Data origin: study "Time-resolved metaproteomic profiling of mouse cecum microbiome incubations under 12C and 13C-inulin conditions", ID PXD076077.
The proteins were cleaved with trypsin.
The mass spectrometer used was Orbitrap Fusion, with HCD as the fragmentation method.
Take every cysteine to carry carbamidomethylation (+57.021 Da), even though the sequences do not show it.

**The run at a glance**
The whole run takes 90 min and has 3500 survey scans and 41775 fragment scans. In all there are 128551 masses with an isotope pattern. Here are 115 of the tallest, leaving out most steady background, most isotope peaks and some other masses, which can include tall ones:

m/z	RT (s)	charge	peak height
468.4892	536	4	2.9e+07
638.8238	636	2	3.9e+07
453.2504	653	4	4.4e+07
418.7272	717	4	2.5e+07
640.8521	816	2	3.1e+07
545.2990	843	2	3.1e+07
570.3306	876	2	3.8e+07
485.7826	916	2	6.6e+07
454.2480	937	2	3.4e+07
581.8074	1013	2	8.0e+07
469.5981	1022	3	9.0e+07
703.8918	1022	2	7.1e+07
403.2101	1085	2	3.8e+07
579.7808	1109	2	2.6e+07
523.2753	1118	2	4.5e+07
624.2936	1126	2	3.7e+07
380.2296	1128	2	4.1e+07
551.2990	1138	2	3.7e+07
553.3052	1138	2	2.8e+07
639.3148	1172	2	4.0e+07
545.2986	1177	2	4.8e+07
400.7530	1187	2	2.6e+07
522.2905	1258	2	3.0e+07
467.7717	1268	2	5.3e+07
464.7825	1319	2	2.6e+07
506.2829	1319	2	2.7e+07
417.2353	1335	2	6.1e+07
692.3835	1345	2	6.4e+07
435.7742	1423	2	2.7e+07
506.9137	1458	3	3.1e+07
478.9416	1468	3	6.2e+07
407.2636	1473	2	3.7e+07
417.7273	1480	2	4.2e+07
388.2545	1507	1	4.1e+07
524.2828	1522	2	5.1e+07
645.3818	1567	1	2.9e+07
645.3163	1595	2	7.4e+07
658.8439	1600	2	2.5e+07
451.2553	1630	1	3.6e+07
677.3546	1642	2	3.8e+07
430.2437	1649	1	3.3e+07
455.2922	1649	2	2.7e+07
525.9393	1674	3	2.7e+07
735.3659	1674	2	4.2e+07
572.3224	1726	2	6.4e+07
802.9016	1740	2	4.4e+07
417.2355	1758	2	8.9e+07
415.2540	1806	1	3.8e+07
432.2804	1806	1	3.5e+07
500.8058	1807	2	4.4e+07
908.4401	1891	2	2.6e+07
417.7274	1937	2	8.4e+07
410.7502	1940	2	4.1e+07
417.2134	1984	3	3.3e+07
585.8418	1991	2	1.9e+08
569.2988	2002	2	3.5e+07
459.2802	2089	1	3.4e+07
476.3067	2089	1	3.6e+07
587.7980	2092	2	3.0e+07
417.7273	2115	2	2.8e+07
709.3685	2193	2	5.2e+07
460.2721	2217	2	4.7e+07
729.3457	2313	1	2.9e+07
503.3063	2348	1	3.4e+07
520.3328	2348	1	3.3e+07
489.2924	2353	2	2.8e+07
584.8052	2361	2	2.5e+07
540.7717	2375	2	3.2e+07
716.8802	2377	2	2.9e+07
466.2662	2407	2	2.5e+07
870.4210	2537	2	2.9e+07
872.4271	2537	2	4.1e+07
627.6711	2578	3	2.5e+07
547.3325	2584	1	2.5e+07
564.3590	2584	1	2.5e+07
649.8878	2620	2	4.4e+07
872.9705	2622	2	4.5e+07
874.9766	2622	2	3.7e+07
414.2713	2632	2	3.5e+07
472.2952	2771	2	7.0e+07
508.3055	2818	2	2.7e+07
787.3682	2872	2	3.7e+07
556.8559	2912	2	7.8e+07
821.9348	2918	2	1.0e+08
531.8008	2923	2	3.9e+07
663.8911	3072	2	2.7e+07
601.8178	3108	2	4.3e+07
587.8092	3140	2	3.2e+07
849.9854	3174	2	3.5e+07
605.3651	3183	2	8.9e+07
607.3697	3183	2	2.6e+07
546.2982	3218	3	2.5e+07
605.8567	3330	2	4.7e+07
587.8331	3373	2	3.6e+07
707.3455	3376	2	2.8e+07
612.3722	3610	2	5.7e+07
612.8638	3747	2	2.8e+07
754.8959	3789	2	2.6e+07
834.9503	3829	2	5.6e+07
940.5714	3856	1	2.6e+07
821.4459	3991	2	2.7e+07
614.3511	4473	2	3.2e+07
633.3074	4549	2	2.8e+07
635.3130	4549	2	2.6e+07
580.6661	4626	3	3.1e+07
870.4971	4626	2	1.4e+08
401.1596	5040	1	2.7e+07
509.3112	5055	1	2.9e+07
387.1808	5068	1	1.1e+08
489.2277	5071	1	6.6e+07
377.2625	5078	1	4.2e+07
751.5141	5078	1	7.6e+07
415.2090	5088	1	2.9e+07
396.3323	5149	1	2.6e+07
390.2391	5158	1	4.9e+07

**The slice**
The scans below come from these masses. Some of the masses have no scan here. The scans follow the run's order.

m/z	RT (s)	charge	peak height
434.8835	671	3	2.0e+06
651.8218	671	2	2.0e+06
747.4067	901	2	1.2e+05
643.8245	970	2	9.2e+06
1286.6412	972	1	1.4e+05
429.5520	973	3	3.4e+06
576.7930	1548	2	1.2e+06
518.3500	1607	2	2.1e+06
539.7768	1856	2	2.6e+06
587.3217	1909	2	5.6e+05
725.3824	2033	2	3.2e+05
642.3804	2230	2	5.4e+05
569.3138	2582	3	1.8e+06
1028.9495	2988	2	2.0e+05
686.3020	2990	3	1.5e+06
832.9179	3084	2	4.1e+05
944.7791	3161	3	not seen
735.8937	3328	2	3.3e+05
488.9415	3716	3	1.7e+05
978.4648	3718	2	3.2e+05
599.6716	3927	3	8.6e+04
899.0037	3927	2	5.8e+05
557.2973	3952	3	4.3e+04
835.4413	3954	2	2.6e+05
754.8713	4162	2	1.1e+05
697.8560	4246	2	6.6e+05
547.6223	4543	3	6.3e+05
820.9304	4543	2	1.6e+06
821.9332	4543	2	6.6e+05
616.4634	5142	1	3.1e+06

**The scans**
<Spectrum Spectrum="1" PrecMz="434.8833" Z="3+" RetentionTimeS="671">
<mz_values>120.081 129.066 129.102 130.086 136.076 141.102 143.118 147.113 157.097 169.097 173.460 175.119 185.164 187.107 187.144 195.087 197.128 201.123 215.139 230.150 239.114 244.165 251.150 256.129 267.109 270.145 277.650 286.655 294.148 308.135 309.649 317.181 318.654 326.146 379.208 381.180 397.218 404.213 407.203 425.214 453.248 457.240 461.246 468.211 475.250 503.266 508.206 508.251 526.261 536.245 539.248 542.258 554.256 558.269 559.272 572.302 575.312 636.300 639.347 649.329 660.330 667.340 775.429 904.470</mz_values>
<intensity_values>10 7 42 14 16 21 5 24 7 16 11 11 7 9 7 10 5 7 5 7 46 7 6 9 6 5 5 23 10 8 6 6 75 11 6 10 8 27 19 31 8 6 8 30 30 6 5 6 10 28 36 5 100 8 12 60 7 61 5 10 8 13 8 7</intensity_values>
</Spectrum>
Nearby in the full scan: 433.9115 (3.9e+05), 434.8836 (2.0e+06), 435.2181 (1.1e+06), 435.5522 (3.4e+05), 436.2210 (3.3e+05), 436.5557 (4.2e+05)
Annotation:
129.102 → y(1)-H2O
130.086 → y(1)-NH3
141.102 → int PA-CO
147.113 → y(1)
169.097 → int PA
187.107 → int SV
230.150 → y(2)-CH4SO
239.114 → b(2)
256.129 → int PAS
286.655 → y(6)-CH4SO(2+)
294.148 → y(2)
308.135 → b(3)-H2O
309.649 → y(6)-H2O(2+)
317.181 → y(3)-CH4SO
318.654 → y(6)(2+)
326.146 → b(3)
381.180 → y(3)
397.218 → a(4)
404.213 → y(4)-CH4SO
407.203 → b(4)-H2O
425.214 → b(4)
468.211 → y(4)
475.250 → y(5)-CH4SO
526.261 → a(5)
536.245 → b(5)-H2O
539.248 → y(5)
554.256 → b(5)
572.302 → y(6)-CH4SO
636.300 → y(6)
639.347 → a(6)
649.329 → b(6)-H2O
667.340 → b(6)
Match: HTSVEIPASSM(ox)K - 99%

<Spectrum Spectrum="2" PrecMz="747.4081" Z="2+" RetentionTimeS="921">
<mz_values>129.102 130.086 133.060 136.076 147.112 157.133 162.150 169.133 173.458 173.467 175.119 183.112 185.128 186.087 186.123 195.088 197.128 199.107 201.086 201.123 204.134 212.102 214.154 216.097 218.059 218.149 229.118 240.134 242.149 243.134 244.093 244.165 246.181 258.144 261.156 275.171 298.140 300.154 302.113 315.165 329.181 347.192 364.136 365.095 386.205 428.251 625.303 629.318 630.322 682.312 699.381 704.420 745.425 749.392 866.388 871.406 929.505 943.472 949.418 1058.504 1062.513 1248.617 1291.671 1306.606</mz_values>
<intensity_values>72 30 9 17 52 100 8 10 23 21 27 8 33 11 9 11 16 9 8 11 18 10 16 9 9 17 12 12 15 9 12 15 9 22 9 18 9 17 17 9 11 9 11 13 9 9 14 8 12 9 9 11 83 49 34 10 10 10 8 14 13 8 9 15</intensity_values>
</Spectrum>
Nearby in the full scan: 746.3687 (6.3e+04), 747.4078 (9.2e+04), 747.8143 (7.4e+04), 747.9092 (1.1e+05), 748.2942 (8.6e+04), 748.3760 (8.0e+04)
Annotation:
129.102 → y(1)-H2O
130.086 → y(1)-NH3
147.112 → y(1)
186.123 → b(2)
204.134 → y(2)
258.144 → y(3)-NH3
275.171 → y(3)
298.140 → b(3)-NH3
315.165 → b(3)
428.251 → b(4)
929.505 → y(10)
1291.671 → y(13)-NH3
Match: KGEIHALLGENGAGK - 50%; KGEIHALIGENGAGK - 50%

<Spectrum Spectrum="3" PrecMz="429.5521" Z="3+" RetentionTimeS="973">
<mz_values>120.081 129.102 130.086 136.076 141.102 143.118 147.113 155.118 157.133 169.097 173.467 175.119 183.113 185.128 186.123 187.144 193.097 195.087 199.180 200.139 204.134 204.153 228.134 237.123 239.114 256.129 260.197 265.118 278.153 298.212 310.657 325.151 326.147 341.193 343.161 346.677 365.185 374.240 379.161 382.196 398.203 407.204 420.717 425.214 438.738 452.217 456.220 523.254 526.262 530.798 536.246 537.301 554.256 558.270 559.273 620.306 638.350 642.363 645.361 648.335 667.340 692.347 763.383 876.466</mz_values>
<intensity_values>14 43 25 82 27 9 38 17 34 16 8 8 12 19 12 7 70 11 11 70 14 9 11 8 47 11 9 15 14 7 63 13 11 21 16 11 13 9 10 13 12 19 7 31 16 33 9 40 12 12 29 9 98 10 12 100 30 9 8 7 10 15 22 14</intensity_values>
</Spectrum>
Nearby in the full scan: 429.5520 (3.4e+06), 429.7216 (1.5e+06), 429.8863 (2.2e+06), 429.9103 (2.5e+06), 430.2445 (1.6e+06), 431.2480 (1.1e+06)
Relative to scan 1, this peptide measures about 15.99 Da lighter. Recurring here: that scan's b(2), b(3), b(4), b(5), b(6) and y(1). Shifted by that mass: that scan's y(2) to 278.153, y(3) to 365.185, y(4) to 452.217, y(5) to 523.254, y(6) to 620.306.
Annotation:
129.102 → y(1)-H2O
130.086 → y(1)-NH3
141.102 → int PA-CO
147.113 → y(1)
169.097 → int PA
239.114 → b(2)
256.129 → int PAS
278.153 → y(2)
310.657 → y(6)(2+)
326.147 → b(3)
343.161 → int PASS
365.185 → y(3)
407.204 → b(4)-H2O
425.214 → b(4)
452.217 → y(4)
523.254 → y(5)
526.262 → a(5)
536.246 → b(5)-H2O
554.256 → b(5)
620.306 → y(6)
667.340 → b(6)
Match: HTSVEIPASSMK - 99%
Probably mixed in: NIAIIAHVDHGK, 3+, precursor 429.91. Ions: y(2) 204.134, b(2) 228.134, y(3) 341.193, y(4) 456.220, y(6) 692.347, y(7) 763.383, y(8) 876.466

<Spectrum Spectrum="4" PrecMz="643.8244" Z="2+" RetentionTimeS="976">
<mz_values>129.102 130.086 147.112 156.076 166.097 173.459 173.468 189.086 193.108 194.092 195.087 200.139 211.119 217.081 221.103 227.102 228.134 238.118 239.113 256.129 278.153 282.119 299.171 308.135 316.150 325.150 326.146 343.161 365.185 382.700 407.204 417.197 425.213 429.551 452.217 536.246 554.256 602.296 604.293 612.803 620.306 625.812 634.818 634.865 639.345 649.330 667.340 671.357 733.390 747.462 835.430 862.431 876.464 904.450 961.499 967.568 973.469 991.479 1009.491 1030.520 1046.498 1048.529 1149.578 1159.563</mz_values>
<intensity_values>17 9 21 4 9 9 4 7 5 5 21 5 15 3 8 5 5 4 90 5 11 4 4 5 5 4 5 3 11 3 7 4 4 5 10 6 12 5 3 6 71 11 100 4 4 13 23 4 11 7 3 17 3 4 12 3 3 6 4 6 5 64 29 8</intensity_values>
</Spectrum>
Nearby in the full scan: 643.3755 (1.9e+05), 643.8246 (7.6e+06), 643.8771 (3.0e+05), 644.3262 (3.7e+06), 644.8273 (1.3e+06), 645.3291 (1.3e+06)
Same neutral mass as scan 3, at another charge and at about the same time. Shared peaks include that scan's b(4), b(5), b(6), y(1), y(2), y(3), y(4) and y(6).
Annotation:
129.102 → y(1)-H2O
130.086 → y(1)-NH3
147.112 → y(1)
189.086 → int TS
211.119 → a(2)
221.103 → b(2)-H2O
238.118 → int PAS-H2O
239.113 → b(2)
256.129 → int PAS
278.153 → y(2)
308.135 → b(3)-H2O
316.150 → int SVE
326.146 → b(3)
343.161 → int PASS
365.185 → y(3)
382.700 → b(7)(2+)
407.204 → b(4)-H2O
417.197 → int TSVE
425.213 → b(4)
452.217 → y(4)
536.246 → b(5)-H2O
554.256 → b(5)
602.296 → y(6)-H2O
620.306 → y(6)
634.818 → precursor-H2O(2+)
639.345 → a(6)
649.330 → b(6)-H2O
667.340 → b(6)
733.390 → y(7)
835.430 → b(8)
862.431 → y(8)
904.450 → b(9)-H2O
961.499 → y(9)
991.479 → b(10)-H2O
1009.491 → b(10)
1030.520 → y(10)-H2O
1048.529 → y(10)
1149.578 → y(11)
Match: HTSVEIPASSMK - 99%

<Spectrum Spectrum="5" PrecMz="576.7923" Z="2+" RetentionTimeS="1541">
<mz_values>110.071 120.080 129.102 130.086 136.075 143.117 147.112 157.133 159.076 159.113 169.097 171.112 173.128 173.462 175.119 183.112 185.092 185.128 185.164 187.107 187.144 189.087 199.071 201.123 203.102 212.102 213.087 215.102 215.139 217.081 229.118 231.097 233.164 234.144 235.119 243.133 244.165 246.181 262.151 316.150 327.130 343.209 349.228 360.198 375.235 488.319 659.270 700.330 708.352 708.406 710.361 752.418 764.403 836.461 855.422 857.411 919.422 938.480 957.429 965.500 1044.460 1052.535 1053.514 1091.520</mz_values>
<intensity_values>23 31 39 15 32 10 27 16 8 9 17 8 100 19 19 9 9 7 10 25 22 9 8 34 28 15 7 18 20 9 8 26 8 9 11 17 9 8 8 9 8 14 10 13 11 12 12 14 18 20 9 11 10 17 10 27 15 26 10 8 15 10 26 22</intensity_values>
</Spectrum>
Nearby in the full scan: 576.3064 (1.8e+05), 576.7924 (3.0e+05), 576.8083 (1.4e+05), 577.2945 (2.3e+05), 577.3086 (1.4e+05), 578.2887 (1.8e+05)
Annotation:
129.102 → y(1)-H2O
130.086 → y(1)-NH3
136.075 → imm(Y)
147.112 → y(1)
187.107 → a(2)
215.102 → b(2)
246.181 → y(2)
752.418 → y(6)
938.480 → y(8)
1053.514 → y(9)
Match: VDGEEYTIVK - 99%

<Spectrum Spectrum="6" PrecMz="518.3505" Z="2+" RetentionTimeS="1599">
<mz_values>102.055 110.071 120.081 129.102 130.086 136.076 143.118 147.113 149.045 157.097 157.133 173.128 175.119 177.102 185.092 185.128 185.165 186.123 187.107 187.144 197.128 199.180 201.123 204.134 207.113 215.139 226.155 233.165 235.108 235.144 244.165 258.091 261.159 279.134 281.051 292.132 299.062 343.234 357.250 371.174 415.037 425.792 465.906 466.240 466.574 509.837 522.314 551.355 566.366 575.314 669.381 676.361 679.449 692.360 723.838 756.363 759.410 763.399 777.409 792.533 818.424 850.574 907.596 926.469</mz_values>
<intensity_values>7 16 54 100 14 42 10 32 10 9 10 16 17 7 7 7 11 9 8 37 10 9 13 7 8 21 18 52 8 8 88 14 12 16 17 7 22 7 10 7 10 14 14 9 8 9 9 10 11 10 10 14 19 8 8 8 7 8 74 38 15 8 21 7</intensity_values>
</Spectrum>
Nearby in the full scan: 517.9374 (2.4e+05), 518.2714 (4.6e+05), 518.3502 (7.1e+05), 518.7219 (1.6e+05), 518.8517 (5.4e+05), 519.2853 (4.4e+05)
Annotation:
129.102 → y(1)-H2O
130.086 → y(1)-NH3
147.113 → y(1)
186.123 → b(2)
226.155 → y(2)-H2O
244.165 → y(2)
357.250 → y(3)
425.792 → y(8)(2+)
509.837 → precursor-NH3(2+)
566.366 → b(6)
679.449 → b(7)
792.533 → b(8)
850.574 → y(8)
907.596 → y(9)
Match: KGPAVLILPK - 99%

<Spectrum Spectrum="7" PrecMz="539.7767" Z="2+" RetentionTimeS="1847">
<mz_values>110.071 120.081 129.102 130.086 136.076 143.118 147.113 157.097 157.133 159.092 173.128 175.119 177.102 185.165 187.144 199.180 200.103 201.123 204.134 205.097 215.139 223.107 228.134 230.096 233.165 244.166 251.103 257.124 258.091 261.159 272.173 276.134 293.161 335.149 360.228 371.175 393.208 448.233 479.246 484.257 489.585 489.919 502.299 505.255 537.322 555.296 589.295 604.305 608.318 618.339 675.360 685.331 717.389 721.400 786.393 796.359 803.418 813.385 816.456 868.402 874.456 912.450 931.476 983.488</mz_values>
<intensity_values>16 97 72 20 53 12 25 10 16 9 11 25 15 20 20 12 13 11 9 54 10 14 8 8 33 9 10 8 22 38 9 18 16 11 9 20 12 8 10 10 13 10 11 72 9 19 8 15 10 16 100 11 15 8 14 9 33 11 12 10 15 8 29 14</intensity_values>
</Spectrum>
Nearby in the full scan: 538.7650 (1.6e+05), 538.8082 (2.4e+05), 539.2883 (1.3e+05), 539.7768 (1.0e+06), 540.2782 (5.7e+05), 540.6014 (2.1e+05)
Annotation:
120.081 → imm(F)
175.119 → y(1)
177.102 → a(2)
205.097 → b(2)
228.134 → int GIG
257.124 → int GAQ
276.134 → b(3)
335.149 → y(2)
448.233 → y(3)
505.255 → y(4)
618.339 → y(5)
675.360 → y(6)
786.393 → y(7)-NH3
803.418 → y(7)
874.456 → y(8)
931.476 → y(9)
Match: FGAQGIGLCR - 99%

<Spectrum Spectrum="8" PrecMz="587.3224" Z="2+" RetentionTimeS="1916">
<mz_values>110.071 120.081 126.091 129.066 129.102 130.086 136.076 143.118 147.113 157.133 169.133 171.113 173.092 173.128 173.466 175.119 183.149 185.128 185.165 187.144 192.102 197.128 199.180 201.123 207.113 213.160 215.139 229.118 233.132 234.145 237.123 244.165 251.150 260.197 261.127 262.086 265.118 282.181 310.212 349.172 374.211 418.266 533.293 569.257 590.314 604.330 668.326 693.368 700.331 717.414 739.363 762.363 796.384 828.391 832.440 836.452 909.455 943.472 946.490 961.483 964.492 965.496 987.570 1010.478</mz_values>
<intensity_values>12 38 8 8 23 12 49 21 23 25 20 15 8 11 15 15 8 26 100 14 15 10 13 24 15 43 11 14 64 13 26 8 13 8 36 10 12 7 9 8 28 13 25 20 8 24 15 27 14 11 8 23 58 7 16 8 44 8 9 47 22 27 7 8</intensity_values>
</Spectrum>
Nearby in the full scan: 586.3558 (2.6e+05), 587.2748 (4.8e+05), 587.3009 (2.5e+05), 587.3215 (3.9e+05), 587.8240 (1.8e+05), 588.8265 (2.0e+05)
Annotation:
129.102 → y(1)-H2O
130.086 → y(1)-NH3
147.113 → y(1)
185.165 → a(2)
213.160 → b(2)
260.197 → y(2)
418.266 → y(4)
533.293 → y(5)
604.330 → y(6)
717.414 → y(7)
832.440 → y(8)
943.472 → y(9)-H2O
961.483 → y(9)
Match: LVEDLAN(deam)GTIK - 99%

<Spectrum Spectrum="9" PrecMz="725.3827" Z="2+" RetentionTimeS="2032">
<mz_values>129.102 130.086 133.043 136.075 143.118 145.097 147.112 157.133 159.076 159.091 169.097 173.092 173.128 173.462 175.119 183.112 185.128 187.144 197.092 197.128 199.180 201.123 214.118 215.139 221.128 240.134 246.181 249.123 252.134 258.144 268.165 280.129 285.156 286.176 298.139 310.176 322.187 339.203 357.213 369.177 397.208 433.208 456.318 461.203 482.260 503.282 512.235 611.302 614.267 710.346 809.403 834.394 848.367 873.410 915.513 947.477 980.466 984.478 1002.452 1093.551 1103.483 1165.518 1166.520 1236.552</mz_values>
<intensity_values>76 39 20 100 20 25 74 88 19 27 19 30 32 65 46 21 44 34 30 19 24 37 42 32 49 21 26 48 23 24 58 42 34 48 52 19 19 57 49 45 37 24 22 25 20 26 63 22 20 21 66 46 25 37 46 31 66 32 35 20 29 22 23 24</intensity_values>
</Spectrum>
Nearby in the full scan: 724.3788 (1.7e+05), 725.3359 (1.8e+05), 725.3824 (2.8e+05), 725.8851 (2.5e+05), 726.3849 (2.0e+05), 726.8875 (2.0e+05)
Annotation:
129.102 → y(1)-H2O
130.086 → y(1)-NH3
136.075 → imm(Y)
147.112 → y(1)
157.133 → a(2)
185.128 → b(2)
268.165 → b(3)-H2O
285.156 → int IGN
286.176 → b(3)
310.176 → y(2)
339.203 → b(4)-H2O
357.213 → b(4)
397.208 → y(3)
512.235 → y(4)
611.302 → y(5)
809.403 → y(7)
980.466 → y(9)
1093.551 → y(10)
Match: AITAIGNPTVN(deam)SYK - 99%

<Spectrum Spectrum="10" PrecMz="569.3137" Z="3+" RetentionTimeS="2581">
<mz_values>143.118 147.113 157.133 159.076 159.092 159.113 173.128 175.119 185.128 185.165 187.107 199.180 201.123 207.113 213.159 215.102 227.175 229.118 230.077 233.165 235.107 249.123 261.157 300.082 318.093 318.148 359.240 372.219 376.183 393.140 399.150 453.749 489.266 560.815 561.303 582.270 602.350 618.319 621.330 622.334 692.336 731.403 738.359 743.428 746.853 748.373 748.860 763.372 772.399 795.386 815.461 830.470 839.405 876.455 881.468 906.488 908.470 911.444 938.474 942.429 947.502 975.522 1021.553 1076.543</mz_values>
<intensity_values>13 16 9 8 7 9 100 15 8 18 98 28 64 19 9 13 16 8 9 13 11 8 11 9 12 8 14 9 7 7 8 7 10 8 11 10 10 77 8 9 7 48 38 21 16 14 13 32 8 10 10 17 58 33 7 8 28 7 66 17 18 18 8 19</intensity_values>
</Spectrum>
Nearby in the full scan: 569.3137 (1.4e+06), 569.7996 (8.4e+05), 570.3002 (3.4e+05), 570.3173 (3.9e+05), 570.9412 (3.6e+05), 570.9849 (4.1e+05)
Annotation:
175.119 → y(1)
359.240 → y(3)
561.303 → y(5)
618.319 → y(6)
692.336 → b(6)
731.403 → y(7)
763.372 → b(7)
830.470 → y(8)
876.455 → b(8)
975.522 → b(9)
Match: LHPDQTAIVIGSDIAR - 70%; LHPDQTALVIGSDIAR - 25%

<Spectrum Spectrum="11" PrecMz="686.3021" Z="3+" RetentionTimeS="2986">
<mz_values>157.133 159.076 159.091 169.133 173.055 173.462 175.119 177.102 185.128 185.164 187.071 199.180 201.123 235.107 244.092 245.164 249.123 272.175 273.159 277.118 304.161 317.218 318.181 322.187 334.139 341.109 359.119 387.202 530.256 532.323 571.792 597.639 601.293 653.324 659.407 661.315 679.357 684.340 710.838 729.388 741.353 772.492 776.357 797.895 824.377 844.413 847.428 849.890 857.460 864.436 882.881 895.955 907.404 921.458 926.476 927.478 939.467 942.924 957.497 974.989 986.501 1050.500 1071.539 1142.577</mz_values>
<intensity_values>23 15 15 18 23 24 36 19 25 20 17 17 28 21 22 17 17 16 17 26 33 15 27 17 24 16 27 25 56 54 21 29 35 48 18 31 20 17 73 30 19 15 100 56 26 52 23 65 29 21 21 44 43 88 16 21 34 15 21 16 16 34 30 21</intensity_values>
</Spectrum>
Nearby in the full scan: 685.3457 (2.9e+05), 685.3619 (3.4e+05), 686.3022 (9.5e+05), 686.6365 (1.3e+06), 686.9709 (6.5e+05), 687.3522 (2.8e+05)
Annotation:
159.076 → int DA-CO
173.055 → b(2)
175.119 → y(1)
187.071 → int DA
235.107 → int YA
244.092 → b(3)
304.161 → y(2)
334.139 → int ADF
341.109 → b(4)-H2O
359.119 → b(4)
530.256 → y(4)
571.792 → y(10)(2+)
601.293 → y(5)
653.324 → y(11)(2+)
710.838 → y(12)(2+)
729.388 → y(6)
776.357 → y(13)(2+)
844.413 → y(7)
849.890 → y(14)(2+)
907.404 → y(15)(2+)
942.924 → y(16)(2+)
957.497 → y(8)
1071.539 → y(9)
1142.577 → y(10)
Match: GDADFMDYANIDKAPEER - 99%

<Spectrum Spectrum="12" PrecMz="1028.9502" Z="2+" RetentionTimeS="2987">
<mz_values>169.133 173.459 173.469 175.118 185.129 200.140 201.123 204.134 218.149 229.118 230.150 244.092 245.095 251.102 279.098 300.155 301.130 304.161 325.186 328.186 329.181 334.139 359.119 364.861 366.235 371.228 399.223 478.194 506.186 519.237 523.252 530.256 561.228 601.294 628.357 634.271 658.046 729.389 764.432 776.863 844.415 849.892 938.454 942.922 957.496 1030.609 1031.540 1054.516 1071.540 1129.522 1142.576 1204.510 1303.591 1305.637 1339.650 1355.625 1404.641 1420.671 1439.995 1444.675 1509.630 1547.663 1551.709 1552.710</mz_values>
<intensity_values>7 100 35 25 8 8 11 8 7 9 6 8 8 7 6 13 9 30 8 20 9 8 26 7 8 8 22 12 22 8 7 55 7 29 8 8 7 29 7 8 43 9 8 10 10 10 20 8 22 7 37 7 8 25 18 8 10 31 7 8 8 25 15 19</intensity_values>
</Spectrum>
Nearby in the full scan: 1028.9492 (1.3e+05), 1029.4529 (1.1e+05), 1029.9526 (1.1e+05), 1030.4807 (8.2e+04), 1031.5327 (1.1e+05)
The same neutral mass as scan 11, in a different charge state and at about the same time. Shared peaks include scan 11's y(5), y(6), y(7), y(8), y(9), y(10), y(14)(2+) and y(16)(2+).
Annotation:
175.118 → y(1)
200.140 → int KA
201.123 → int ID-CO
229.118 → int ID
244.092 → b(3)
251.102 → int DY-CO
279.098 → int DY
304.161 → y(2)
334.139 → int ADF
359.119 → b(4)
478.194 → a(5)
506.186 → b(5)
530.256 → y(4)
601.294 → y(5)
729.389 → y(6)
844.415 → y(7)
849.892 → y(14)(2+)
942.922 → y(16)(2+)
957.496 → y(8)
1054.516 → y(9)-NH3
1071.540 → y(9)
1142.576 → y(10)
1305.637 → y(11)
1420.671 → y(12)
1509.630 → b(14)-H2O
1551.709 → y(13)
1552.710 → y(13) M+1
Match: GDADFMDYANIDKAPEER - 99%

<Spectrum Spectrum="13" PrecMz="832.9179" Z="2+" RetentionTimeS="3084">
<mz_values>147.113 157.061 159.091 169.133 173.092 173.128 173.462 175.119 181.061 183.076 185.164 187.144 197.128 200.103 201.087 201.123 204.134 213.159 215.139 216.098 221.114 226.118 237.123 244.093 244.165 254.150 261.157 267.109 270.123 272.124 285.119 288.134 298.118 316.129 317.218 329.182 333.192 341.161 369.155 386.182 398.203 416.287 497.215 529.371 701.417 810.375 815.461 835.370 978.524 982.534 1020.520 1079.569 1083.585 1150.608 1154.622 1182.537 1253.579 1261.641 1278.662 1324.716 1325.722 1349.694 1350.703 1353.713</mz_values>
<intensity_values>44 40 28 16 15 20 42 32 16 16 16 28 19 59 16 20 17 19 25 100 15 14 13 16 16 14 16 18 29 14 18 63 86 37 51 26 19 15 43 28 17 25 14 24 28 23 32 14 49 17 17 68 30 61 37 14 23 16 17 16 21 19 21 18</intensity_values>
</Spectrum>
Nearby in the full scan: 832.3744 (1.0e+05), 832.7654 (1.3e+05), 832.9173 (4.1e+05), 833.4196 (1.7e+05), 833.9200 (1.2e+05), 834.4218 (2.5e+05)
Annotation:
147.113 → y(1)
159.091 → imm(W)
173.092 → int AT
185.164 → int LV-CO
200.103 → int AQ
213.159 → int LV
288.134 → a(2)
298.118 → b(2)-H2O
316.129 → b(2)
317.218 → y(3)
369.155 → b(3)-H2O
386.182 → int WAQ
416.287 → y(4)
497.215 → b(4)-H2O
529.371 → y(5)
701.417 → y(7)
815.461 → y(8)
978.524 → y(9)
1079.569 → y(10)
1150.608 → y(11)
1261.641 → y(12)-NH3
1278.662 → y(12)
1349.694 → y(13)
1350.703 → y(13) M+1
Match: EWAQATYNGDLVGIK - 99%

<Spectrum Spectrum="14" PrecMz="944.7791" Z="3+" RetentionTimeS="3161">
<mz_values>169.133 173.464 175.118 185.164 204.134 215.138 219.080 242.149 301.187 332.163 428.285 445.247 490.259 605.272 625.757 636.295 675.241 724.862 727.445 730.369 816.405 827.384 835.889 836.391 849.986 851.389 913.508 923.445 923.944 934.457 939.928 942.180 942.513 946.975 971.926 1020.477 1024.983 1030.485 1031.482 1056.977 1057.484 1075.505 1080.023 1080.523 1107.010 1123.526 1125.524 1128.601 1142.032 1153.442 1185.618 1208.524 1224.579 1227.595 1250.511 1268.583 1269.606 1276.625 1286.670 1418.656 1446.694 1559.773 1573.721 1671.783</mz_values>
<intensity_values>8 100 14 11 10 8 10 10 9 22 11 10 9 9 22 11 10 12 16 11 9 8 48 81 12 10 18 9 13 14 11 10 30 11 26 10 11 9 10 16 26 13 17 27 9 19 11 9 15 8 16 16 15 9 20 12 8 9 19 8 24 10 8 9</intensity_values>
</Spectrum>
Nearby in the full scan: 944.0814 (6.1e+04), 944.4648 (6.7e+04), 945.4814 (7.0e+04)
Annotation:
175.118 → y(1)
939.928 → y(19)-CH4SO(2+)
971.926 → y(19)(2+)
1024.983 → y(21)-CH4SO(2+)
1056.977 → y(21)(2+)
1057.484 → b(22)(2+)
1123.526 → y(11)-NH3
1142.032 → y(23)(2+)
1227.595 → y(12)
1269.606 → b(14)-NH3
Match: GYASGLAVGLPDGQM(ox)GNSEVGHLNMGAGR isolated at M+1 - 80%; other - 20%

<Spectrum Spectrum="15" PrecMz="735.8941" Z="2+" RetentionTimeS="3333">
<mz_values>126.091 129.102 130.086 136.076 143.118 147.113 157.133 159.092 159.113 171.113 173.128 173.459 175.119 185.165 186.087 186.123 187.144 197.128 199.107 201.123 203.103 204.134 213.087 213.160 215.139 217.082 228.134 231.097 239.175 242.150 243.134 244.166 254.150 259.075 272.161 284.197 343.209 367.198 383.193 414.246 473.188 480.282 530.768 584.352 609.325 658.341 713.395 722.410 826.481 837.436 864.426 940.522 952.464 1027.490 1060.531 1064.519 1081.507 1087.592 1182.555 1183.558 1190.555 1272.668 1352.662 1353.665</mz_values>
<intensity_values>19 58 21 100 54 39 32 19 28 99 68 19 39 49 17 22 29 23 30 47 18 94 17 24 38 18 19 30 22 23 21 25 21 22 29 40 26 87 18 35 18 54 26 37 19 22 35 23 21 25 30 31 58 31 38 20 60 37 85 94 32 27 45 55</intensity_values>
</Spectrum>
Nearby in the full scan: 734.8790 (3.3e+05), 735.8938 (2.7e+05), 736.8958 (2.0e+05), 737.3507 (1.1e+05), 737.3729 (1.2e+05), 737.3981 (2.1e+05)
Annotation:
129.102 → y(1)-H2O
130.086 → y(1)-NH3
147.113 → y(1)
185.165 → a(2)
186.123 → y(2)-H2O
204.134 → y(2)
213.160 → b(2)
530.768 → y(10)(2+)
1060.531 → y(10)
Match: VLPTPMMNVINGGK - 70%; other - 30%

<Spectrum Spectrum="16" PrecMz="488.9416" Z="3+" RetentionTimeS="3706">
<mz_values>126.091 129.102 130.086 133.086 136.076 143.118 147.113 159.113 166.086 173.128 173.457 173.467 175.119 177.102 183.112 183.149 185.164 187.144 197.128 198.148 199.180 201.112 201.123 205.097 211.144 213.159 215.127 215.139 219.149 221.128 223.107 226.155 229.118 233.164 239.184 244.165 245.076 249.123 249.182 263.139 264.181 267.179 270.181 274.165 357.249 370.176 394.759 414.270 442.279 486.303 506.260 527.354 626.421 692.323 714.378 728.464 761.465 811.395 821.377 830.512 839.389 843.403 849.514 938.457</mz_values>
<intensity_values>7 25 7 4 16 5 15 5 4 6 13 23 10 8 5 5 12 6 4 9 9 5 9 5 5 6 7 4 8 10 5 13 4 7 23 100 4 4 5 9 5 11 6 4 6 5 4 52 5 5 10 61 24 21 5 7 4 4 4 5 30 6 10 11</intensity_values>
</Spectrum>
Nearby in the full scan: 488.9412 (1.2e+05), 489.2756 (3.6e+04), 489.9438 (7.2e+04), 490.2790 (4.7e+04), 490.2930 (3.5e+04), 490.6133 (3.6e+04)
Annotation:
129.102 → y(1)-H2O
130.086 → y(1)-NH3
136.076 → imm(Y)
147.113 → y(1)
177.102 → int GF-CO
183.149 → int LP-CO
185.164 → int VL-CO
201.123 → int VE-CO
205.097 → int GF
211.144 → int LP
213.159 → int VL
226.155 → y(2)-H2O
229.118 → int VE
244.165 → y(2)
264.181 → y(5)(2+)
270.181 → int VLG
357.249 → y(3)
414.270 → y(4)
506.260 → b(4)
527.354 → y(5)
626.421 → y(6)
692.323 → b(6)
811.395 → a(7)
821.377 → b(7)-H2O
830.512 → y(8)
839.389 → b(7)
938.457 → b(8)
Match: KYDVEGFVLGLPK - 99%

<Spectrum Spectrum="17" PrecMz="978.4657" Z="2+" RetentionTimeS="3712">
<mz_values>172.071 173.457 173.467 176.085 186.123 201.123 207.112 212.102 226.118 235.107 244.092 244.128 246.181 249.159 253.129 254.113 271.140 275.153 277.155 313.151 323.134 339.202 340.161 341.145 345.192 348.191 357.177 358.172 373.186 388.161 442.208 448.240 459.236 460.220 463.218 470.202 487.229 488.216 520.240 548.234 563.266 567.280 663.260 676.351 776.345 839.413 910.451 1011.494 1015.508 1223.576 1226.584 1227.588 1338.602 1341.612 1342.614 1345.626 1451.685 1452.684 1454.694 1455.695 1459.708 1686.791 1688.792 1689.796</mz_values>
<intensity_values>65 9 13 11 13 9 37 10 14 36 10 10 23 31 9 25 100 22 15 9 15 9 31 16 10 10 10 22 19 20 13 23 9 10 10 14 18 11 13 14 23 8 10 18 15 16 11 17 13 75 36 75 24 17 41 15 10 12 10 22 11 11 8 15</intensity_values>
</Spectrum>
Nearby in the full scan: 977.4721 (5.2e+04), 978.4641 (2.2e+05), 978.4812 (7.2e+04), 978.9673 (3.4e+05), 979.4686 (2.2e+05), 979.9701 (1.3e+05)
Annotation:
172.071 → b(2)
207.112 → int SF-CO
226.118 → int GVS-H2O
235.107 → int SF
244.128 → int GVS
246.181 → y(2)
249.159 → int YI-CO
253.129 → b(3)-H2O
254.113 → b(3)-NH3
271.140 → b(3)
277.155 → int YI
340.161 → b(4)-H2O
341.145 → b(4)-NH3
348.191 → int SFI
358.172 → b(4)
448.240 → y(4)
463.218 → int SFID
487.229 → b(5)-H2O
488.216 → b(5)-NH3
548.234 → int PDTAY
563.266 → y(5)
676.351 → y(6)
839.413 → y(7)
910.451 → y(8)
1011.494 → y(9)
1223.576 → y(11)
1338.602 → y(12)
1451.685 → y(13)
1452.684 → y(13) M+1
Match: NGVSFIDPDTAYIDSDVK - 99%

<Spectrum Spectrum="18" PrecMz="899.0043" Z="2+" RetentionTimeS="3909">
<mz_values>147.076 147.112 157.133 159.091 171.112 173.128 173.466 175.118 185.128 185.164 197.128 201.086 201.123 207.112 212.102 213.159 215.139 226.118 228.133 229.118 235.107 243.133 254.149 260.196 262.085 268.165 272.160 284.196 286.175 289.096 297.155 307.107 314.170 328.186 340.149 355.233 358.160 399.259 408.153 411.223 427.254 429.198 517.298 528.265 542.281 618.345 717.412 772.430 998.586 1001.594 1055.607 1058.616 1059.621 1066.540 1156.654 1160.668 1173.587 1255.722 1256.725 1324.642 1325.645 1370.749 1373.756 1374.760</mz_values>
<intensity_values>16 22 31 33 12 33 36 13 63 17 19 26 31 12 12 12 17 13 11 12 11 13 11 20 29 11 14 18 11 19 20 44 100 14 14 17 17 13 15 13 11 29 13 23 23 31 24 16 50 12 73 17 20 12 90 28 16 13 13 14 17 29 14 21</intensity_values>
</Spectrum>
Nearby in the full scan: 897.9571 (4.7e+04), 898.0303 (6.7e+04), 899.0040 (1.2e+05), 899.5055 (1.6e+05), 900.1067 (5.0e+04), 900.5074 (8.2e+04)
Annotation:
147.112 → y(1)
157.133 → a(2)
173.128 → int VT-CO
185.128 → b(2)
185.164 → int IV-CO
201.086 → int AE
201.123 → int VT
213.159 → int IV
215.139 → int EI-CO
226.118 → int GPA
229.118 → int ID
243.133 → int EI
254.149 → int VTA-H2O
260.196 → y(2)
272.160 → int VTA
284.196 → int AIV
286.175 → a(3)
314.170 → b(3)
328.186 → int IDV
340.149 → int EID-H2O
358.160 → int EID
399.259 → a(4)
427.254 → b(4)
429.198 → int AEID
517.298 → y(5)
542.281 → b(5)
618.345 → y(6)
717.412 → y(7)
998.586 → y(10)
1055.607 → y(11)
1156.654 → y(12)
1255.722 → y(13)
1256.725 → y(13) M+1
1370.749 → y(14)
Match: IAEIDVTGPAIVTAADLK - 99%

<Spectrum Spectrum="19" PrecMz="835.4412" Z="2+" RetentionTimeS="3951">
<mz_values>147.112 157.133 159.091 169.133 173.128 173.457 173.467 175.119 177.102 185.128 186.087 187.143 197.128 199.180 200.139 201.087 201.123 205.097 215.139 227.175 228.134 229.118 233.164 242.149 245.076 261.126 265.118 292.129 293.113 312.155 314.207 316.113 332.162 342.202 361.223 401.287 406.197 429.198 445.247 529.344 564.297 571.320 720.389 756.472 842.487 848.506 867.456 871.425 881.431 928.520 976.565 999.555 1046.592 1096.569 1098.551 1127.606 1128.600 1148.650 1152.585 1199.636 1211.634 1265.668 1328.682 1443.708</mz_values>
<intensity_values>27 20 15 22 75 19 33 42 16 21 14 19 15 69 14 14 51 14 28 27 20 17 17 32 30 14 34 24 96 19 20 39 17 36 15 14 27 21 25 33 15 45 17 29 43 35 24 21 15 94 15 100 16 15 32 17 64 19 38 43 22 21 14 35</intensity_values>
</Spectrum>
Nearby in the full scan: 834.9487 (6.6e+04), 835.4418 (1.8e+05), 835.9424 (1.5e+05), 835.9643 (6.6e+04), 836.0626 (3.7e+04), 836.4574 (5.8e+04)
Annotation:
175.119 → y(1)
199.180 → a(2)
227.175 → b(2)
242.149 → int IGA
314.207 → a(3)
316.113 → int DEA
342.202 → b(3)
401.287 → y(3)
429.198 → int LDEA
529.344 → y(5)
756.472 → y(7)
928.520 → y(9)
999.555 → y(10)
1128.600 → y(11)
1199.636 → y(12)
1328.682 → y(13)
1443.708 → y(14)
Match: LLDEAQ(deam)AGDNIGALLR - 99%

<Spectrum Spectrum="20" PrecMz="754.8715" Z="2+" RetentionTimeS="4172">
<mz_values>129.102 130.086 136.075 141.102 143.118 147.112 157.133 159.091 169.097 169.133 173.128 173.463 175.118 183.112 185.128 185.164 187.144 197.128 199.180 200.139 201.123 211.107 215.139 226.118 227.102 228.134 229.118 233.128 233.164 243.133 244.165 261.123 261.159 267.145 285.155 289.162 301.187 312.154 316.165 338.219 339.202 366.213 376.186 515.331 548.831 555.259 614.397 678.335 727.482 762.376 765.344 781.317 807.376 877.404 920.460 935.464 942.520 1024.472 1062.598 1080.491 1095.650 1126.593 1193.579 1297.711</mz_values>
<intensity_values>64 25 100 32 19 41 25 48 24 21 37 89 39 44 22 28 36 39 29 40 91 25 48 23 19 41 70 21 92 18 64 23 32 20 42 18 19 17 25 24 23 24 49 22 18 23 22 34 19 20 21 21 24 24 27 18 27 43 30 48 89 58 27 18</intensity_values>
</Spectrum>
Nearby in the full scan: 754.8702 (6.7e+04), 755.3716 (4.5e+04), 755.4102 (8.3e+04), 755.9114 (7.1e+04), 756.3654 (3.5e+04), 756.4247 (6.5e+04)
Annotation:
136.075 → imm(Y)
141.102 → a(2)
159.091 → imm(W)
169.097 → b(2)
175.118 → y(1)
316.165 → b(3)
678.335 → y(5)
807.376 → y(6)
920.460 → y(7)
1080.491 → y(8)
1193.579 → y(9)
Match: APFICIEPWYGR - 99%

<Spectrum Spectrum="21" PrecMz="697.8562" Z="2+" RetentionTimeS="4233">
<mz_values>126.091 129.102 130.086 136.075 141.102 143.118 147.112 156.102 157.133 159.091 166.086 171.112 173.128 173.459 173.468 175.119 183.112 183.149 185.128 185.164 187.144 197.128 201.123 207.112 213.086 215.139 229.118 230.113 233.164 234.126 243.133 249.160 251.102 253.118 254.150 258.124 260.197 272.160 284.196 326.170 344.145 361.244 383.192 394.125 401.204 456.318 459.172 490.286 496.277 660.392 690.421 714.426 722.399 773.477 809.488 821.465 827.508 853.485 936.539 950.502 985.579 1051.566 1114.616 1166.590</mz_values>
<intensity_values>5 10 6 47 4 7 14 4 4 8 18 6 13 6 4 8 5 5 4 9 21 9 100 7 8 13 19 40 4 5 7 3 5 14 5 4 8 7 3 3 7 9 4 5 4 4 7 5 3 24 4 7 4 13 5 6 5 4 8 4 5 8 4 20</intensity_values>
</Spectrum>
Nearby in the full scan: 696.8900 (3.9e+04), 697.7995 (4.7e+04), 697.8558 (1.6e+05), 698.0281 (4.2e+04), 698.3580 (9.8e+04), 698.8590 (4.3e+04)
Annotation:
129.102 → y(1)-H2O
130.086 → y(1)-NH3
136.075 → imm(Y)
143.118 → int LG-CO
147.112 → y(1)
171.112 → int LG
187.144 → int TL-CO
197.128 → int TL-H2O
201.123 → a(2)
215.139 → int TL
229.118 → b(2)
243.133 → int LE
260.197 → y(2)
284.196 → int LGL
344.145 → b(3)
361.244 → y(3)
394.125 → int DDY
401.204 → int GLET
459.172 → b(4)
490.286 → y(4)
660.392 → y(6)
773.477 → y(7)
936.539 → y(8)
1051.566 → y(9)
1166.590 → y(10)
Match: DIDDYLGLETLK - 99%

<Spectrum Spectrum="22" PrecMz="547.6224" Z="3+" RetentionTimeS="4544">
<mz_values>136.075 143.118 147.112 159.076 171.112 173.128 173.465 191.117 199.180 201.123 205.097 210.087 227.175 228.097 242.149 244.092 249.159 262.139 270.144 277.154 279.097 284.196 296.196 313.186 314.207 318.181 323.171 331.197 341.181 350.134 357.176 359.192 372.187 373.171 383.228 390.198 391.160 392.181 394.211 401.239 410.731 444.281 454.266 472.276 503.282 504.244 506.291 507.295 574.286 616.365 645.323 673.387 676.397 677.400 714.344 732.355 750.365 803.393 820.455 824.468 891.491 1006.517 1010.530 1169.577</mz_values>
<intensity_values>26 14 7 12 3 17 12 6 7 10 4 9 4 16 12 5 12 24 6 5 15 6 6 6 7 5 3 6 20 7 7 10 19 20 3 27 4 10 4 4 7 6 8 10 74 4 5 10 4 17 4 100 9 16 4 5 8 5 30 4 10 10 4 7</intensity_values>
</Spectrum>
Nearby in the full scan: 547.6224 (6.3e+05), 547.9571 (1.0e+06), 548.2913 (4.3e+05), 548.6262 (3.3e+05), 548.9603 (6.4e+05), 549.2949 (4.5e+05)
Annotation:
136.075 → imm(Y)
143.118 → int GI-CO
147.112 → y(1)
159.076 → b(2)
171.112 → int GI
173.128 → int SI-CO
199.180 → int IL-CO
201.123 → int SI
205.097 → int FG
227.175 → int IL
228.097 → b(3)-H2O
242.149 → int IQ
244.092 → int QD
249.159 → int LY-CO
262.139 → y(2)
277.154 → int LY
279.097 → int YD
284.196 → int GII
296.196 → int SIL-H2O
314.207 → int SIL
318.181 → int FGI
331.197 → a(4)
341.181 → b(4)-H2O
350.134 → int YDA
357.176 → int IQD
359.192 → b(4)
372.187 → y(3)-H2O
373.171 → y(3)-NH3
390.198 → y(3)
391.160 → int DAFG
392.181 → int LYD
401.239 → int SSIL
410.731 → y(7)(2+)
444.281 → a(5)
454.266 → b(5)-H2O
472.276 → b(5)
503.282 → y(4)
616.365 → y(5)
673.387 → y(6)
732.355 → b(7)-H2O
750.365 → b(7)
803.393 → b(8)-H2O
820.455 → y(7)
891.491 → y(8)
1006.517 → y(9)
1169.577 → y(10)
Match: ASSILYDAFGIIQDK - 99%

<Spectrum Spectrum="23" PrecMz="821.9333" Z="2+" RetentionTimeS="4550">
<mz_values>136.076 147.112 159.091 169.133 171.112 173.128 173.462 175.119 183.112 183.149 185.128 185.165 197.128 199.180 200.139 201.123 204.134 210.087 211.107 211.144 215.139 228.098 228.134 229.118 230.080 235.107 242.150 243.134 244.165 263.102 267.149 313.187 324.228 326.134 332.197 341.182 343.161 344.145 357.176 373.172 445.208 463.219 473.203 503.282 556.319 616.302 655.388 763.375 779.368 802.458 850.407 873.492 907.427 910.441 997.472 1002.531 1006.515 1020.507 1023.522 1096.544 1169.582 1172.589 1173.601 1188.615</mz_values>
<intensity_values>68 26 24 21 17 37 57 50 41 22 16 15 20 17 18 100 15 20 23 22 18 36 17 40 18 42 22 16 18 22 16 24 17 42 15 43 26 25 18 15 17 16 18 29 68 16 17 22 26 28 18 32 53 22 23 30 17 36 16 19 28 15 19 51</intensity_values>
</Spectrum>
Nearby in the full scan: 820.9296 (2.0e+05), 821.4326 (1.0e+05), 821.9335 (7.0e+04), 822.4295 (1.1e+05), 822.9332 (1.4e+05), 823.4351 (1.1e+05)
Annotation:
136.076 → imm(Y)
147.112 → y(1)
228.098 → b(3)-H2O
341.182 → b(4)-H2O
373.172 → y(3)-NH3
503.282 → y(4)
655.388 → y(6)-H2O
802.458 → y(7)-H2O
873.492 → y(8)-H2O
1006.515 → y(9)
1169.582 → y(10)
Match: ASSILYDAFGIIQDK isolated at M+2 - 80%; other - 20%

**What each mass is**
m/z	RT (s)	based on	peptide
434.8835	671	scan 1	HTSVEIPASSM(ox)K
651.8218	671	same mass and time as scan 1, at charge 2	HTSVEIPASSM(ox)K
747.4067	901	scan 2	KGEIHALLGENGAGK (I or L uncertain)
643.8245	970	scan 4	HTSVEIPASSMK
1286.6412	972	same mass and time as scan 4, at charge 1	HTSVEIPASSMK
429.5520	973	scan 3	HTSVEIPASSMK
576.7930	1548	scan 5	VDGEEYTIVK
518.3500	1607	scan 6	KGPAVLILPK
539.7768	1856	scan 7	FGAQGIGLCR
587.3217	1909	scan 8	LVEDLAN(deam)GTIK
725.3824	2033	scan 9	AITAIGNPTVN(deam)SYK
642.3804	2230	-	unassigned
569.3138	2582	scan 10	LHPDQTAIVIGSDIAR (I or L uncertain)
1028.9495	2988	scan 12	GDADFMDYANIDKAPEER
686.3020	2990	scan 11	GDADFMDYANIDKAPEER
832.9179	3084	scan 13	EWAQATYNGDLVGIK
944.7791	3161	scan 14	GYASGLAVGLPDGQM(ox)GNSEVGHLNMGAGR isolated at M+1 (uncertain)
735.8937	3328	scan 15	VLPTPMMNVINGGK (uncertain)
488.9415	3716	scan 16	KYDVEGFVLGLPK
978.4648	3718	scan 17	NGVSFIDPDTAYIDSDVK
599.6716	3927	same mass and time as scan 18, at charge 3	IAEIDVTGPAIVTAADLK
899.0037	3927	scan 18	IAEIDVTGPAIVTAADLK
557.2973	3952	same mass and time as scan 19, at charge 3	LLDEAQ(deam)AGDNIGALLR
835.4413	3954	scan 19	LLDEAQ(deam)AGDNIGALLR
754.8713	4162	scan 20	APFICIEPWYGR
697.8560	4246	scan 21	DIDDYLGLETLK
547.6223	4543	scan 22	ASSILYDAFGIIQDK
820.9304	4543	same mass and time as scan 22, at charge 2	ASSILYDAFGIIQDK
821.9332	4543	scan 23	ASSILYDAFGIIQDK isolated at M+2 (uncertain)
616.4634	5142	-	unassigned